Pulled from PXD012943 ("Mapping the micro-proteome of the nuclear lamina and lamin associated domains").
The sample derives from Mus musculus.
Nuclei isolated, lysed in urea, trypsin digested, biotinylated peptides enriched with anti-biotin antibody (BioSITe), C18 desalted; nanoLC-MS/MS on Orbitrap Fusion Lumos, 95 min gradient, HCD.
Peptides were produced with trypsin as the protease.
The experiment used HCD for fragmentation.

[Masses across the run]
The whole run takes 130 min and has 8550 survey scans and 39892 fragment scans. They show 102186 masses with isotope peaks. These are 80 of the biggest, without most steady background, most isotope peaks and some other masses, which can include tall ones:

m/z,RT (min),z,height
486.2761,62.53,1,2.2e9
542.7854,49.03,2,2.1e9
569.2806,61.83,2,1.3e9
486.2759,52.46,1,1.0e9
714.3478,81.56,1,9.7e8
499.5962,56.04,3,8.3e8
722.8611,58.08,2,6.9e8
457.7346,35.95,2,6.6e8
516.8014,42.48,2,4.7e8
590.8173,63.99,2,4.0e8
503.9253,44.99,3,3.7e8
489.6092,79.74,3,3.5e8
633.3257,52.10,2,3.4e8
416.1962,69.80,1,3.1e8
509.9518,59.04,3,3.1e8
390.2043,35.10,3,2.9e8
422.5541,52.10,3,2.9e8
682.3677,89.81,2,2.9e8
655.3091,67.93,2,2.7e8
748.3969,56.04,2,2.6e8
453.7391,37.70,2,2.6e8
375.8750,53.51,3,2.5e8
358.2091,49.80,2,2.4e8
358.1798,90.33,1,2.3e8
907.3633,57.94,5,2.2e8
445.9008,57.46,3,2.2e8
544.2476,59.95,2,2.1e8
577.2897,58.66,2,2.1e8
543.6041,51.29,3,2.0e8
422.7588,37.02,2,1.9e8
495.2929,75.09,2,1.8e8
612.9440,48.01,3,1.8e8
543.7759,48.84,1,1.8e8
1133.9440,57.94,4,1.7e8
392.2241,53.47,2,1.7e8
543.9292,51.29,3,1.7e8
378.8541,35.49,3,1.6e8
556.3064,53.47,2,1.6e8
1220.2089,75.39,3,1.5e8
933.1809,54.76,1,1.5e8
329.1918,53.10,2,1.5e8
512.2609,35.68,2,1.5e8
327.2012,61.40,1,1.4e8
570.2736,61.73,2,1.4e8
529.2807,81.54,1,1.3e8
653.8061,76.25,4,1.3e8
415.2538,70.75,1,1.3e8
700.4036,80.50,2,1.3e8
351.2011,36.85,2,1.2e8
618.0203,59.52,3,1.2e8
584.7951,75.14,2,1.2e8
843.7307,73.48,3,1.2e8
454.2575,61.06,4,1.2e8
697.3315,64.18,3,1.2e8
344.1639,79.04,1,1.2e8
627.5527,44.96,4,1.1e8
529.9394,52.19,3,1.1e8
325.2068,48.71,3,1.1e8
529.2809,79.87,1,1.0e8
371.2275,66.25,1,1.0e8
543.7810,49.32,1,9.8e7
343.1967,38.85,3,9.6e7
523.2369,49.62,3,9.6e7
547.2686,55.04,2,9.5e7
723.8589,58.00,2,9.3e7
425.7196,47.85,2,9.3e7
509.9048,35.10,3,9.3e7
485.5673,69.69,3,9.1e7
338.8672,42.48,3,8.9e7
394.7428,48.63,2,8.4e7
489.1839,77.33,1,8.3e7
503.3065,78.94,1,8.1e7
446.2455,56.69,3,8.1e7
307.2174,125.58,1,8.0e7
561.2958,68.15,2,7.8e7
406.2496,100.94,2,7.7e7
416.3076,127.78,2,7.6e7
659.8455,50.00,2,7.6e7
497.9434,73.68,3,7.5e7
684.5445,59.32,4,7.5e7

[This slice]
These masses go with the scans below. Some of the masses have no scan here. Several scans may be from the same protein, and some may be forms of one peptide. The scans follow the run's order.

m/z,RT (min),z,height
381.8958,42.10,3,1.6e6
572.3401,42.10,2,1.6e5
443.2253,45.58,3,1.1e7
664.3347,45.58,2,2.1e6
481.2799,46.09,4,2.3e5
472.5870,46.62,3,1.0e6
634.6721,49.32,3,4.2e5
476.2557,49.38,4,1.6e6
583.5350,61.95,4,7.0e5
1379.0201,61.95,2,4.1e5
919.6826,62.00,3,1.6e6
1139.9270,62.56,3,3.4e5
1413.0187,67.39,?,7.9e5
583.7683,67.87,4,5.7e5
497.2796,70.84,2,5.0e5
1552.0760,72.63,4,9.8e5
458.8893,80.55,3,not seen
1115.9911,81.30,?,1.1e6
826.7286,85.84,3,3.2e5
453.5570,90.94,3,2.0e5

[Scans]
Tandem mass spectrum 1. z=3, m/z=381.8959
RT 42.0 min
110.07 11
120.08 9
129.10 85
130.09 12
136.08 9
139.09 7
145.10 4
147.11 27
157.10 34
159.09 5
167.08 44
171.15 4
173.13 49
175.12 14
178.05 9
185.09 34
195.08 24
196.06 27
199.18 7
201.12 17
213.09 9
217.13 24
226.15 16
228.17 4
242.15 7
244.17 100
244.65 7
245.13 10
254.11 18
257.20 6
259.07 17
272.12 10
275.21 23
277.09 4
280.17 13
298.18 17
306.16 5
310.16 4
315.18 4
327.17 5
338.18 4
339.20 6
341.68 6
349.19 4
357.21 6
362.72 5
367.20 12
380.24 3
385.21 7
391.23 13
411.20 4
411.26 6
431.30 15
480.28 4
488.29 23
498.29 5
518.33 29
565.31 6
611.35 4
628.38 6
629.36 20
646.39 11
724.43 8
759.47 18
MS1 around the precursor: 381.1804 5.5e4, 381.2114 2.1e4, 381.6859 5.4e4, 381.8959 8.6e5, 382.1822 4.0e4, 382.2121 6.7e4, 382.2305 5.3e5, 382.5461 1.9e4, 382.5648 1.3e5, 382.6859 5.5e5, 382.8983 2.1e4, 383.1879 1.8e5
Call: SPSLLQSGVKK
Probability correct: 0.99
From: Myb-binding protein 1A (Mybbp1a, Q7TPV4)
Annotation:
147.11	y1+
275.21	y2+
431.30	y4+
518.33	y5+
646.39	y6+
759.47	y7+
380.24	y7++
185.09	b2+
272.12	b3+
385.21	b4+
498.29	b5+
129.10	y1-H2O+
130.09	y1-NH3+
257.20	y2-H2O+
628.38	y6-H2O+
629.36	y6-NH3+
315.18	y6-NH3++
167.08	b2-H2O+
254.11	b3-H2O+
367.20	b4-H2O+
480.28	b5-H2O+
157.10	a2+
357.21	a4+
280.17	internal PSL-H2O
298.18	internal PSL
411.26	internal PSLL

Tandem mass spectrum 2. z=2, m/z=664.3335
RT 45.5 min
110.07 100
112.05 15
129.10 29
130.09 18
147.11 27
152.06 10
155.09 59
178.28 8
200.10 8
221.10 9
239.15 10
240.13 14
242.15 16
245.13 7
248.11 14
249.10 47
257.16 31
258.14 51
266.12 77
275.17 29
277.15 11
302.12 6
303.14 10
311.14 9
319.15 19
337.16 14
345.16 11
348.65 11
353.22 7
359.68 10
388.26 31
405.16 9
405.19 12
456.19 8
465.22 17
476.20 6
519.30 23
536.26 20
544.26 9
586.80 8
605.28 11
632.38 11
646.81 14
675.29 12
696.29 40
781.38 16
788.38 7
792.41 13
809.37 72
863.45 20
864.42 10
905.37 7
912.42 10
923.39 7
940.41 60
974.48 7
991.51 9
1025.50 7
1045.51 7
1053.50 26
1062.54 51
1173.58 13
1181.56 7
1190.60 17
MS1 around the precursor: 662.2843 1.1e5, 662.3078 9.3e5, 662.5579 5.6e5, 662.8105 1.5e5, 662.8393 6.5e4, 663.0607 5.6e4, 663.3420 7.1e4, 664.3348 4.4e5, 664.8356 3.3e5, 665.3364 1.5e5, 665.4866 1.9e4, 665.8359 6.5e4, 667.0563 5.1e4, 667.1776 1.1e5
Call: HQAQAC(+57.02)LMLQK
Probability correct: 0.99
From: Myb-binding protein 1A (Mybbp1a, Q7TPV4)
Annotation:
147.11	y1+
275.17	y2+
388.26	y3+
519.30	y4+
632.38	y5+
792.41	y6+
863.45	y7+
991.51	y8+
1062.54	y9+
1190.60	y10+
266.12	b2+
337.16	b3+
465.22	b4+
536.26	b5+
696.29	b6+
348.65	b6++
809.37	b7+
405.19	b7++
940.41	b8+
1053.50	b9+
1181.56	b10+
129.10	y1-H2O+
130.09	y1-NH3+
257.16	y2-H2O+
258.14	y2-NH3+
974.48	y8-NH3+
1045.51	y9-NH3+
1173.58	y10-NH3+
248.11	b2-H2O+
249.10	b2-NH3+
319.15	b3-H2O+
923.39	b8-NH3+
781.38	a7+
912.42	a8+
1025.50	a9+
200.10	internal QA
242.15	internal LQ
245.13	internal LM
345.16	internal AC(+57.02)L
405.16	internal C(+57.02)LM
476.20	internal AC(+57.02)LM
110.07	immonium H

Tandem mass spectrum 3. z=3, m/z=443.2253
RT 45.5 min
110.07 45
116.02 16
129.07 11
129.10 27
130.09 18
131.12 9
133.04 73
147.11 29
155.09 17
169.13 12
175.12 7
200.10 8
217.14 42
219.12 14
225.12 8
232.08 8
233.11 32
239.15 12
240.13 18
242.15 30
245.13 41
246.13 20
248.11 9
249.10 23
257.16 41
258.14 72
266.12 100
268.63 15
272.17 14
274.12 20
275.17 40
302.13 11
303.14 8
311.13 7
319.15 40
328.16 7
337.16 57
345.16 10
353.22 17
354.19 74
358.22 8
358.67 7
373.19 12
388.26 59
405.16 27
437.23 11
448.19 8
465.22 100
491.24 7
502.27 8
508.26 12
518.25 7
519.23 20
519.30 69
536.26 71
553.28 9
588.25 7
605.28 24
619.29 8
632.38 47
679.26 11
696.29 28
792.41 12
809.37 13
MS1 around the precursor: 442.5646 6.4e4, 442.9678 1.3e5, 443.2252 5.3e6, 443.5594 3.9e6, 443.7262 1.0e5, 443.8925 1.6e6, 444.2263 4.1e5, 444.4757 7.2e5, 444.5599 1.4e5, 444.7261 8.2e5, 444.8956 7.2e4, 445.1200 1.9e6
Same neutral mass as scan 2, in a different charge state and at about the same time. Recurring here: scan 2's b6+, b7+, y1+, y2+, y3+, y4+, y5+ and y6+.
Call: HQAQAC(+57.02)LMLQK
Probability correct: 0.99
From: Myb-binding protein 1A (Mybbp1a, Q7TPV4)
Annotation:
147.11	y1+
275.17	y2+
388.26	y3+
519.30	y4+
632.38	y5+
792.41	y6+
266.12	b2+
337.16	b3+
465.22	b4+
233.11	b4++
536.26	b5+
268.63	b5++
696.29	b6+
809.37	b7+
129.10	y1-H2O+
130.09	y1-NH3+
257.16	y2-H2O+
258.14	y2-NH3+
502.27	y4-NH3+
248.11	b2-H2O+
249.10	b2-NH3+
319.15	b3-H2O+
448.19	b4-NH3+
518.25	b5-H2O+
519.23	b5-NH3+
679.26	b6-NH3+
508.26	a5+
437.23	precursor-H2O+++
200.10	internal QA
217.14	internal LM-CO
232.08	internal AC(+57.02)
242.15	internal LQ
245.13	internal LM
246.13	internal C(+57.02)L-CO
274.12	internal C(+57.02)L
328.16	internal QAQ
345.16	internal AC(+57.02)L
358.22	internal LML
373.19	internal MLQ
405.16	internal C(+57.02)LM
110.07	immonium H
133.04	immonium C(cam)

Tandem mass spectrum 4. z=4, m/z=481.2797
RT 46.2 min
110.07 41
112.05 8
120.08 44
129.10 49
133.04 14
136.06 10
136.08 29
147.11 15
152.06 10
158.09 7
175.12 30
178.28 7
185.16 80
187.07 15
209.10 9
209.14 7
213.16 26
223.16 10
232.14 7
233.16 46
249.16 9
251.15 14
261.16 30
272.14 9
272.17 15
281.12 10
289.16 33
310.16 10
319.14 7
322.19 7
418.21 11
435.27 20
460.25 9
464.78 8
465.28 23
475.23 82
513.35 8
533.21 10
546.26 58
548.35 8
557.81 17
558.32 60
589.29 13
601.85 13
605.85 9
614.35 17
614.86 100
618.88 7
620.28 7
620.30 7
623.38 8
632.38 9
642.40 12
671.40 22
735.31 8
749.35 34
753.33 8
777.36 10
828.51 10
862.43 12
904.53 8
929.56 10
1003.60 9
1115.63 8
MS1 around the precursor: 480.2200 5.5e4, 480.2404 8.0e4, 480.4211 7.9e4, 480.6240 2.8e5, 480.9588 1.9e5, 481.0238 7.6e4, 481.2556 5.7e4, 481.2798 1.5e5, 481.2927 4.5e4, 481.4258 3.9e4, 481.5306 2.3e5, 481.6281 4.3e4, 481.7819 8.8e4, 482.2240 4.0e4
Call: FLVNKKPHVVTIAGENR
Probability correct: 0.90
From: Transcription elongation factor SPT6 (Supt6h, Q62383)
Annotation:
175.12	y1+
289.16	y2+
418.21	y3+
475.23	y4+
546.26	y5+
261.16	b2+
632.38	b11++
158.09	y1-NH3+
272.14	y2-NH3+
623.38	b11-H2O++
233.16	a2+
110.07	immonium H
120.08	immonium F

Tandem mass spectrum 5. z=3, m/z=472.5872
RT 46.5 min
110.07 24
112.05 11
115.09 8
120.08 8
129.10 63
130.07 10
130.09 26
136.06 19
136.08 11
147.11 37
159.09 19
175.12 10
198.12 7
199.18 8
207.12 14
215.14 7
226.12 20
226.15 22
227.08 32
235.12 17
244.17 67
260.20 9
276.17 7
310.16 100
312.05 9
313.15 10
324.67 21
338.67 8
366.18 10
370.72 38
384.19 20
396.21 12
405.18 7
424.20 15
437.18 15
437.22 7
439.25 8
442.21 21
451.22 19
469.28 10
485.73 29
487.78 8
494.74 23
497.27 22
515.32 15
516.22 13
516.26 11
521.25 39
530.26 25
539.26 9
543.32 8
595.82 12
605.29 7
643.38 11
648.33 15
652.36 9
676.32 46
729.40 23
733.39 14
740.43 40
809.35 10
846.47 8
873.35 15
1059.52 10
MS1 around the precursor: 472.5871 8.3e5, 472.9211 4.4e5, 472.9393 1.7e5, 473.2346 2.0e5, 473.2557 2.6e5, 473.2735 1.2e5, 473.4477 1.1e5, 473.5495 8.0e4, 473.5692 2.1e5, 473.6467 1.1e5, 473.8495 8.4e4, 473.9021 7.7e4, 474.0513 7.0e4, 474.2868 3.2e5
Call: K(+226.08)SPHPQSALPK
Probability correct: 0.80
From: Myb-binding protein 1A (Mybbp1a, Q7TPV4), if the peptide is right
Annotation:
147.11	y1+
244.17	y2+
515.32	y5+
643.38	y6+
740.43	y7+
370.72	y7++
439.25	y8++
487.78	y9++
442.21	b2+
539.26	b3+
676.32	b4+
338.67	b4++
451.22	b6++
494.74	b7++
530.26	b8++
129.10	y1-H2O+
130.09	y1-NH3+
226.15	y2-H2O+
424.20	b2-H2O+
521.25	b3-H2O+
485.73	b7-H2O++
648.33	a4+
198.12	internal PQ-CO
207.12	internal PH-CO
226.12	internal PQ
235.12	internal PH
313.15	internal PQS
384.19	internal PQSA
497.27	internal PQSAL
110.07	immonium H

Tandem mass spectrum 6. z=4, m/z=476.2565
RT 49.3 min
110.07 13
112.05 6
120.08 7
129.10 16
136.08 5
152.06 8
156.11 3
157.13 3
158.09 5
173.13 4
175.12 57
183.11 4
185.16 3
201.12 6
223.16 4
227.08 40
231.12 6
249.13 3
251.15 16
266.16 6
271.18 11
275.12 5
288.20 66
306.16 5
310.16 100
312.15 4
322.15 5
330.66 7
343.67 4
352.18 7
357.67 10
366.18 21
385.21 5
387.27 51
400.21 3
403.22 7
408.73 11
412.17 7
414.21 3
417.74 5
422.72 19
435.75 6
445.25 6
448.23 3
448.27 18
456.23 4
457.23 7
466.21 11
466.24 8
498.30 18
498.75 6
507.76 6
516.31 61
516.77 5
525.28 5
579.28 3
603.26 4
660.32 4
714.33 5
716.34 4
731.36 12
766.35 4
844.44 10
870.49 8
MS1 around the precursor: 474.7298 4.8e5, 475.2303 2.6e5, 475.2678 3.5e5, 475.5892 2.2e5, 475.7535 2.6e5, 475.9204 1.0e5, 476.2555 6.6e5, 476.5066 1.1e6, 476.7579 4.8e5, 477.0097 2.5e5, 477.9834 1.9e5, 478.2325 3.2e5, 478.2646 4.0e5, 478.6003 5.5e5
Call: KHHQEALSTK(+226.08)EVIR
Probability correct: 0.90
From: Myb-binding protein 1A (Mybbp1a, Q7TPV4)
Annotation:
175.12	y1+
288.20	y2+
387.27	y3+
516.31	y4+
870.49	y5+
435.75	y5++
266.16	b2+
403.22	b3+
660.32	b5+
330.66	b5++
731.36	b6+
366.18	b6++
844.44	b7+
422.72	b7++
466.24	b8++
516.77	b9++
158.09	y1-NH3+
271.18	y2-NH3+
498.30	y4-H2O+
249.13	b2-NH3+
385.21	b3-H2O+
322.15	b5-NH3++
714.33	b6-NH3+
357.67	b6-NH3++
414.21	b7-NH3++
457.23	b8-H2O++
507.76	b9-H2O++
173.13	internal LS-CO
183.11	internal LS-H2O
201.12	internal LS
275.12	internal HH
456.23	internal TK(+226.08)
110.07	immonium H

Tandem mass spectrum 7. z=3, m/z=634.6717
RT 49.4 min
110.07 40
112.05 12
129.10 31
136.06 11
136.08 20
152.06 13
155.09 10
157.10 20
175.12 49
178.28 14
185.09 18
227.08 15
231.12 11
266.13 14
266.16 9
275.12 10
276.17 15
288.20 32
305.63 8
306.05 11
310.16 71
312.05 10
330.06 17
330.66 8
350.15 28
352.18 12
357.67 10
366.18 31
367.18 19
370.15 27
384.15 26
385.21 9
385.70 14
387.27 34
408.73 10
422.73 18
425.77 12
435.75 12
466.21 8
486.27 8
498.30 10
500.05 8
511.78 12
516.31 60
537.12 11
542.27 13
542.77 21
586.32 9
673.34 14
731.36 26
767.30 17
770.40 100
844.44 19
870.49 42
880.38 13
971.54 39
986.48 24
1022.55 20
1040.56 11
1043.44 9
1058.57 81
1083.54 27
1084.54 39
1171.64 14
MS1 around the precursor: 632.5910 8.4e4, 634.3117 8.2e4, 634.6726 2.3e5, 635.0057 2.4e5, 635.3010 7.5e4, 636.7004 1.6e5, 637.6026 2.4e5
The same neutral mass as scan 6, at another charge and at about the same time. Shared peaks include that scan's b7+, b7++, y1+, y2+, y3+, y4+, y5+ and y5++.
Call: KHHQEALSTK(+226.08)EVIR
Probability correct: 0.90
From: Myb-binding protein 1A (Mybbp1a, Q7TPV4)
Annotation:
175.12	y1+
288.20	y2+
387.27	y3+
516.31	y4+
870.49	y5+
435.75	y5++
971.54	y6+
486.27	y6++
1058.57	y7+
1171.64	y8+
266.16	b2+
330.66	b5++
731.36	b6+
366.18	b6++
844.44	b7+
422.73	b7++
498.30	y4-H2O+
1040.56	y7-H2O+
385.21	b3-H2O+
357.67	b6-NH3++
266.13	internal HQ
275.12	internal HH
466.21	internal HQEA
110.07	immonium H

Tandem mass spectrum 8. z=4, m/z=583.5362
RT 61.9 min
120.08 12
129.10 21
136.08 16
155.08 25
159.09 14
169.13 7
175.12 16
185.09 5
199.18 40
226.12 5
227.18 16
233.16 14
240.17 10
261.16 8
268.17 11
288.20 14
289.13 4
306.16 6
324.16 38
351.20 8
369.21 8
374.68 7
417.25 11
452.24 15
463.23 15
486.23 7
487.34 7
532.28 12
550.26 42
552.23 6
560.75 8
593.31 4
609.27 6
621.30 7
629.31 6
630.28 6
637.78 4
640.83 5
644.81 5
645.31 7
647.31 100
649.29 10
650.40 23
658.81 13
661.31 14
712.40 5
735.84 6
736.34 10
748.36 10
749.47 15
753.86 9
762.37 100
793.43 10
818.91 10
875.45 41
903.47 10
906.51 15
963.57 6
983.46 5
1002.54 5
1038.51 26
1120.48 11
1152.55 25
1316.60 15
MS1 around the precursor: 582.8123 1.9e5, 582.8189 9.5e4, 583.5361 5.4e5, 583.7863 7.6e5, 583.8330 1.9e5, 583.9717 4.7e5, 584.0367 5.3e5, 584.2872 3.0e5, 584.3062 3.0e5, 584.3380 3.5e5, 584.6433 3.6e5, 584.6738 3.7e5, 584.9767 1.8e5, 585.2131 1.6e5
Call: WFKDHYQDPVPGITPSSSNR
Probability correct: 0.90
From: Transcription elongation factor SPT6 (Supt6h, Q62383)
Annotation:
175.12	y1+
463.23	y4+
550.26	y5+
647.31	y6+
324.16	y6++
748.36	y7+
374.68	y7++
1120.48	b8+
560.75	b8++
609.27	b9++
1316.60	b10+
658.81	b10++
735.84	b12++
629.31	y6-H2O+
630.28	y6-NH3+
552.23	b8-NH3++
306.16	a2+
268.17	internal PGI
351.20	internal PVPG
369.21	internal PGIT
120.08	immonium F
136.08	immonium Y
159.09	immonium W
736.34	b12++ isotope
Likely also present: ILAGDKNYITEDELR [z=3] - b2+ 227.18, y2+ 288.20, y3+ 417.25, y4+ 532.28, y5+ 661.31, b7+ 712.40, y6+ 762.37, y7+ 875.45, y8+ 1038.51, y9+ 1152.55

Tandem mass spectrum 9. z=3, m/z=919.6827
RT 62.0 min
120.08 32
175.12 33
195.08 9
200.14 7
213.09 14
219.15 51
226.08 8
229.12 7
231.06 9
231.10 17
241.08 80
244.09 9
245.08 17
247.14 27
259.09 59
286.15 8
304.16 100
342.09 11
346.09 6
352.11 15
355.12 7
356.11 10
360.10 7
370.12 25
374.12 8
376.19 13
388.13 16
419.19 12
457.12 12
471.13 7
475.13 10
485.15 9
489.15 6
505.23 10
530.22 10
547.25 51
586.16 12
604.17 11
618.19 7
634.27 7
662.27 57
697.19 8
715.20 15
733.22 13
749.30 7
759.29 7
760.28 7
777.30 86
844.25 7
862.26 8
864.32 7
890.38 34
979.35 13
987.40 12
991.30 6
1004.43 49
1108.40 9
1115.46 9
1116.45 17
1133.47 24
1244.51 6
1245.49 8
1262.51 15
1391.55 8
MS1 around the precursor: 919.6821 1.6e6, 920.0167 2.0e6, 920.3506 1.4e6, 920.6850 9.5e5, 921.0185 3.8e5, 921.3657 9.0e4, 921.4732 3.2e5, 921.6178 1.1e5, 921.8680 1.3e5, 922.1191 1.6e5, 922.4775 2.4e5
Call: FVEEEDDDEEEEEENLDDQDER
Probability correct: 0.99
From: Transcription elongation factor SPT6 (Supt6h, Q62383)
Annotation:
175.12	y1+
304.16	y2+
419.19	y3+
547.25	y4+
662.27	y5+
777.30	y6+
890.38	y7+
1004.43	y8+
1133.47	y9+
1262.51	y10+
1391.55	y11+
247.14	b2+
376.19	b3+
505.23	b4+
634.27	b5+
749.30	b6+
864.32	b7+
979.35	b8+
1108.40	b9+
286.15	y2-H2O+
530.22	y4-NH3+
759.29	y6-H2O+
760.28	y6-NH3+
987.40	y8-NH3+
1115.46	y9-H2O+
1116.45	y9-NH3+
1244.51	y10-H2O+
1245.49	y10-NH3+
219.15	a2+
226.08	internal EN-H2O
229.12	internal VE
231.06	internal DD
231.10	internal EE-CO
241.08	internal EE-H2O
244.09	internal EN
245.08	internal ED
259.09	internal EE
342.09	internal EDD-H2O
346.09	internal DDD
356.11	internal EED-H2O
360.10	internal EDD
370.12	internal EEE-H2O
374.12	internal EED
388.13	internal EEE
475.13	internal EDDD
489.15	internal EEDD
120.08	immonium F

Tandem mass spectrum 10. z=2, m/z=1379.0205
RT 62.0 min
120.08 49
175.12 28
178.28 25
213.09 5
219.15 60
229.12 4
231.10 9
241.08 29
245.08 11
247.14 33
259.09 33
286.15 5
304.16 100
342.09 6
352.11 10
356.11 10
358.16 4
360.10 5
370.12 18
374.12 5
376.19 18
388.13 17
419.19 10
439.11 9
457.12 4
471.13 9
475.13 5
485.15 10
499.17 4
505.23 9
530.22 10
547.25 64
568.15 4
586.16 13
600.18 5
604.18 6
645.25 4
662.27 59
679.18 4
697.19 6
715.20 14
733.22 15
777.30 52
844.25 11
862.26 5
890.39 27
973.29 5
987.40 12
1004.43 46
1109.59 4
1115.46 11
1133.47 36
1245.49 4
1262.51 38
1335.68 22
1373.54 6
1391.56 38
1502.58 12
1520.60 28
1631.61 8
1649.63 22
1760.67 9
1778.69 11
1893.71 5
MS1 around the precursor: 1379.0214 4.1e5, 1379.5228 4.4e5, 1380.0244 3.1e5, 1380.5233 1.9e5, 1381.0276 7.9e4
Same neutral mass as scan 9, in a different charge state and at about the same time. The peaks in common include scan 9's y4+, y5+, y6+, y7+, y8+, y9+, y10+ and y11+.
Call: FVEEEDDDEEEEEENLDDQDER
Probability correct: 0.99
From: Transcription elongation factor SPT6 (Supt6h, Q62383)
Annotation:
175.12	y1+
304.16	y2+
419.19	y3+
547.25	y4+
662.27	y5+
777.30	y6+
890.39	y7+
1004.43	y8+
1133.47	y9+
1262.51	y10+
1391.56	y11+
1520.60	y12+
1649.63	y13+
1778.69	y14+
1893.71	y15+
247.14	b2+
376.19	b3+
505.23	b4+
286.15	y2-H2O+
530.22	y4-NH3+
645.25	y5-NH3+
987.40	y8-NH3+
1115.46	y9-H2O+
1245.49	y10-NH3+
1373.54	y11-H2O+
1502.58	y12-H2O+
1760.67	y14-H2O+
219.15	a2+
229.12	internal VE
231.10	internal EE-CO
241.08	internal EE-H2O
245.08	internal ED
259.09	internal EE
342.09	internal EDD-H2O
356.11	internal EED-H2O
358.16	internal VEE
360.10	internal EDD
370.12	internal EEE-H2O
374.12	internal EED
388.13	internal EEE
475.13	internal EDDD
120.08	immonium F

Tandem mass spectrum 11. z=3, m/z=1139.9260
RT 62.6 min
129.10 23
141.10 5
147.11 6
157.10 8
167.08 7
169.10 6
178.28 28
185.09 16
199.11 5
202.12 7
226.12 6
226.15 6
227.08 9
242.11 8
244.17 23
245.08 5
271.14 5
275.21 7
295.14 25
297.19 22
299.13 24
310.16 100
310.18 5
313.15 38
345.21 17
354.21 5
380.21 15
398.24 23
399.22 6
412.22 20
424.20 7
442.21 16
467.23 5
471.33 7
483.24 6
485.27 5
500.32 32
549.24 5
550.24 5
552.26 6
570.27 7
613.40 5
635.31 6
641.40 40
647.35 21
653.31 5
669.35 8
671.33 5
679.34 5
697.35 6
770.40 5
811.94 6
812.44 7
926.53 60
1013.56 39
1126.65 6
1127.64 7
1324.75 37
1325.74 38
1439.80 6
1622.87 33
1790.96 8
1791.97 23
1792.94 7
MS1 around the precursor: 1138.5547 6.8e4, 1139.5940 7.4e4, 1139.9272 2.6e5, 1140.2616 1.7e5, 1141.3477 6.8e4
Call: ASTPSQVNGITGAK(+226.08)SPAPSNPTLSPSTPAKTPK at M+2
Probability correct: 0.40
From: Myb-binding protein 1A (Mybbp1a, Q7TPV4), if the peptide is right
Annotation:
147.11	y1+
244.17	y2+
345.21	y3+
641.40	y6+
926.53	y9+
1013.56	y10+
1126.65	y11+
1324.75	y13+
1622.87	y16+
811.94	y16++
1790.96	y18+
671.33	b7+
129.10	y1-H2O+
226.15	y2-H2O+
812.44	y8-NH3+
242.11	b3-H2O+
271.14	internal VNG
295.14	internal PSQ-H2O
297.19	internal PAK
299.13	internal PSN
313.15	internal PSQ
398.24	internal TPAK
399.22	internal PTLS
412.22	internal PSQV
467.23	internal PAPSN
483.24	internal GAK(+226.08)
570.27	internal GAK(+226.08)S
1325.74	y13+ isotope
1791.97	y18+ isotope

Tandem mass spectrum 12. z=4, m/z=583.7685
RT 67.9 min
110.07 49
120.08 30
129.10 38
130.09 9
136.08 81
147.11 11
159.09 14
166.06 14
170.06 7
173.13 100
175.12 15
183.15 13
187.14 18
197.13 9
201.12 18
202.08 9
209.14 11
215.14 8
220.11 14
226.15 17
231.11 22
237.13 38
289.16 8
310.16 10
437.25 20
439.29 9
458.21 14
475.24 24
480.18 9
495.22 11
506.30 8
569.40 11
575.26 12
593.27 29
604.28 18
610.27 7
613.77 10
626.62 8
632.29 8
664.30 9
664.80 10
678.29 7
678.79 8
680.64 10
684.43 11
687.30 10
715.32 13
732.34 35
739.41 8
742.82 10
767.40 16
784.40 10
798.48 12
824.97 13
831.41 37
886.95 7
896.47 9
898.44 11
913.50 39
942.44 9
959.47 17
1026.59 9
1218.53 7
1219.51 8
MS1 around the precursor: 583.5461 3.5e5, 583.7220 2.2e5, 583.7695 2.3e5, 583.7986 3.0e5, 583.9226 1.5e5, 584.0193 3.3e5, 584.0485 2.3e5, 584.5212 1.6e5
Call: QFYYRDEFSHQVQEWNR
Probability correct: 0.99
From: Transcription elongation factor SPT6 (Supt6h, Q62383)
Annotation:
175.12	y1+
289.16	y2+
475.24	y3+
604.28	y4+
732.34	y5+
831.41	y6+
959.47	y7+
687.30	b10++
458.21	y3-NH3+
715.32	y5-NH3+
942.44	y7-NH3+
1218.53	b9-H2O+
1219.51	b9-NH3+
678.29	b10-H2O++
742.82	b11-NH3++
110.07	immonium H
120.08	immonium F
136.08	immonium Y
159.09	immonium W
678.79	b10-H2O++ isotope

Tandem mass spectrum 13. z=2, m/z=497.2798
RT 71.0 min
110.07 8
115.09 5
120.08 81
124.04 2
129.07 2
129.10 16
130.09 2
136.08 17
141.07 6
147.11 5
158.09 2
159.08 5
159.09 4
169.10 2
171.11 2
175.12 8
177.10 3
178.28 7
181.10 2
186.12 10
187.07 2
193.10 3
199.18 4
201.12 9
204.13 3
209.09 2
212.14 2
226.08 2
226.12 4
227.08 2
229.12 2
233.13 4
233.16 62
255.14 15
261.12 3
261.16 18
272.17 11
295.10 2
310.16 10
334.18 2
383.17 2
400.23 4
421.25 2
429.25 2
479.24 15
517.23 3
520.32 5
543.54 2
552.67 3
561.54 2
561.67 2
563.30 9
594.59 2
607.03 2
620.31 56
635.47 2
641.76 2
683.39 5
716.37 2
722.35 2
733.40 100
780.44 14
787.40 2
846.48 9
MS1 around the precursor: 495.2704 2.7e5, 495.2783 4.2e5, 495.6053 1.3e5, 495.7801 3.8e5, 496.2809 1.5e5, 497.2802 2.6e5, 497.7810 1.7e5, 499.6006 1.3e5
Call: FLLGYQPR
Probability correct: 0.99
From: Transcription elongation factor SPT6 (Supt6h, Q62383)
Annotation:
175.12	y1+
272.17	y2+
400.23	y3+
563.30	y4+
620.31	y5+
733.40	y6+
846.48	y7+
261.16	b2+
158.09	y1-NH3+
255.14	y2-NH3+
716.37	y6-NH3+
233.16	a2+
171.11	internal LG
226.12	internal QP
334.18	internal LGY
120.08	immonium F
136.08	immonium Y
Likely also present: NVPYVFVR [z=2] - y3+ 421.25, y4+ 520.32, y5+ 683.39, y6+ 780.44

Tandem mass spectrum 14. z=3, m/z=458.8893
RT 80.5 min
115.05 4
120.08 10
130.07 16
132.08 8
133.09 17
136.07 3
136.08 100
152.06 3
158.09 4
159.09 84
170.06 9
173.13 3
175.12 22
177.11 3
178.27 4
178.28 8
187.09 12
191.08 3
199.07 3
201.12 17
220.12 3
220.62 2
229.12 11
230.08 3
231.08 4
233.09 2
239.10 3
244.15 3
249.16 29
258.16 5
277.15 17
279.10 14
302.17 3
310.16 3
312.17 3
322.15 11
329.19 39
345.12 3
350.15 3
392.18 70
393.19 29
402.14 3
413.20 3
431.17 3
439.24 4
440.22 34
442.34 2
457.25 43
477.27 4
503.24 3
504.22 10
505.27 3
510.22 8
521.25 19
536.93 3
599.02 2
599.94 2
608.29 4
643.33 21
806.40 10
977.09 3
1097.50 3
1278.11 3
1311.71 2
Call: LYDLYWQAM(+15.99)R
Probability correct: 0.99
From: Myb-binding protein 1A (Mybbp1a, Q7TPV4)
Annotation:
175.12	y1+
322.15	y2+
393.19	y3+
521.25	y4+
277.15	b2+
392.18	b3+
505.27	b4+
158.09	y1-NH3+
258.16	y2-CH4SO+
329.19	y3-CH4SO+
457.25	y4-CH4SO+
503.24	y4-H2O+
504.22	y4-NH3+
643.33	y5-CH4SO+
806.40	y6-CH4SO+
249.16	a2+
477.27	a4+
201.12	internal DL-CO
229.12	internal DL
279.10	internal YD
350.15	internal YW
136.08	immonium Y
159.09	immonium W

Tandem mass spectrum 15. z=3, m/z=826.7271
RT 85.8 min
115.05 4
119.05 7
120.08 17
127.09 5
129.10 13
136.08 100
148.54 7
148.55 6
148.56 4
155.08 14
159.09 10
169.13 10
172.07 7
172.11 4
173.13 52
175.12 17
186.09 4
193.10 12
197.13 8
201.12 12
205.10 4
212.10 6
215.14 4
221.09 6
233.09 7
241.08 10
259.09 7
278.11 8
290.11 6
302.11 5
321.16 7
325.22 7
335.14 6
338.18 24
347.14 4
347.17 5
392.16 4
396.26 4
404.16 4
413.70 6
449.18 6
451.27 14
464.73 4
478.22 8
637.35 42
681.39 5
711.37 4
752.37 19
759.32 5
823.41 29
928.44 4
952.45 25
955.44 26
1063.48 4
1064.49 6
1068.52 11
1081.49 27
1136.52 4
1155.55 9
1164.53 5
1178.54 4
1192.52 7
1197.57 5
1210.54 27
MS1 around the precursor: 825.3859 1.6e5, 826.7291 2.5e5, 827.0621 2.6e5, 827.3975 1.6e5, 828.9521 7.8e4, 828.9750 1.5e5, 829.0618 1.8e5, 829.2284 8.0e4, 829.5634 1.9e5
Call: SIPVKAAEDDELEEEADWIYR
Probability correct: 0.99
From: Transcription elongation factor SPT6 (Supt6h, Q62383)
Annotation:
175.12	y1+
338.18	y2+
451.27	y3+
637.35	y4+
752.37	y5+
823.41	y6+
952.45	y7+
1081.49	y8+
1210.54	y9+
201.12	b2+
1155.55	b11+
321.16	y2-NH3+
1063.48	y8-H2O+
1192.52	y9-H2O+
173.13	a2+
169.13	internal PV-CO
197.13	internal PV
241.08	internal EE-H2O
259.09	internal EE
302.11	internal DW
325.22	internal PVK
396.26	internal PVKA
136.08	immonium Y
159.09	immonium W
1064.49	y8-H2O+ isotope

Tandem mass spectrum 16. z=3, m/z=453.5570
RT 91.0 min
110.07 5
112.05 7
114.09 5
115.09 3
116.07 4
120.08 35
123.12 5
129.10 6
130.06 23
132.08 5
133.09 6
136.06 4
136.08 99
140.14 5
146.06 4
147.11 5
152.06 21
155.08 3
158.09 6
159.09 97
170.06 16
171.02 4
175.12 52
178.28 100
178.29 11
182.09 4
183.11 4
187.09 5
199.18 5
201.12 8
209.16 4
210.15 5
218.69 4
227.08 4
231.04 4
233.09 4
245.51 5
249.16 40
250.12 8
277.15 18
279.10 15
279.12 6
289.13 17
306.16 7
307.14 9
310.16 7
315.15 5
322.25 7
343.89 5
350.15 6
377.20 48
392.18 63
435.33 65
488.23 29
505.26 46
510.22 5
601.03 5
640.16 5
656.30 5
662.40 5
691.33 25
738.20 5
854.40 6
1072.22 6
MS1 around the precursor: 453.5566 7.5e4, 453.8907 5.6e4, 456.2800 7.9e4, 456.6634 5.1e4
Against scan 14, the neutral mass is about 16.00 Da lighter. The peaks in common include scan 14's b2+, b3+ and y1+. Shifted by that mass: scan 14's y2+ to 306.16, y3+ to 377.20.
Call: LYDLYWQAMR
Probability correct: 0.99
From: Myb-binding protein 1A (Mybbp1a, Q7TPV4)
Annotation:
175.12	y1+
306.16	y2+
377.20	y3+
691.33	y5+
277.15	b2+
392.18	b3+
158.09	y1-NH3+
289.13	y2-NH3+
488.23	y4-NH3+
249.16	a2+
279.10	internal YD
315.15	internal WQ
350.15	internal YW
136.08	immonium Y
159.09	immonium W

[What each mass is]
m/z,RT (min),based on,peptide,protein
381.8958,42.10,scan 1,SPSLLQSGVKK,Mybbp1a
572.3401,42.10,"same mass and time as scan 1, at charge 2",SPSLLQSGVKK,Mybbp1a
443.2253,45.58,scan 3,HQAQAC(+57.02)LMLQK,Mybbp1a
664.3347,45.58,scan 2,HQAQAC(+57.02)LMLQK,Mybbp1a
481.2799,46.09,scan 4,FLVNKKPHVVTIAGENR,Supt6h
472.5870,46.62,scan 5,K(+226.08)SPHPQSALPK (uncertain),"Mybbp1a, if the peptide is right"
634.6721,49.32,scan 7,KHHQEALSTK(+226.08)EVIR,Mybbp1a
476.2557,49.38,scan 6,KHHQEALSTK(+226.08)EVIR,Mybbp1a
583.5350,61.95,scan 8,WFKDHYQDPVPGITPSSSNR,Supt6h
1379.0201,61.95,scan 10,FVEEEDDDEEEEEENLDDQDER,Supt6h
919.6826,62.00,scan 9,FVEEEDDDEEEEEENLDDQDER,Supt6h
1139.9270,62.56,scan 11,ASTPSQVNGITGAK(+226.08)SPAPSNPTLSPSTPAKTPK at M+2 (only a guess),"Mybbp1a, if the peptide is right"
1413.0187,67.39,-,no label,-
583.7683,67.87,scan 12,QFYYRDEFSHQVQEWNR,Supt6h
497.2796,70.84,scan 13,FLLGYQPR,Supt6h
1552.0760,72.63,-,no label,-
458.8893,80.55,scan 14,LYDLYWQAM(+15.99)R,Mybbp1a
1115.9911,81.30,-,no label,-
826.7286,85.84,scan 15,SIPVKAAEDDELEEEADWIYR,Supt6h
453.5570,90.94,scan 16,LYDLYWQAMR,Mybbp1a

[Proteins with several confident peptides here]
- Scans 1, 2, 3, 6, 7, 14 and 16: 4 peptides of Myb-binding protein 1A (Mybbp1a, Q7TPV4). These scans cover residues 1023-1033, 1132-1141, 1288-1301 and 1323-1333 of its 1344 residues. Scans 5 and 11 may belong here too.
- Scans 4, 8, 9, 10, 12, 13 and 15: 6 peptides of Transcription elongation factor SPT6 (Supt6h, Q62383). These scans cover residues 30-51, 302-322, 691-707, 839-855, 1472-1479 and 1510-1529 of its 1726 residues.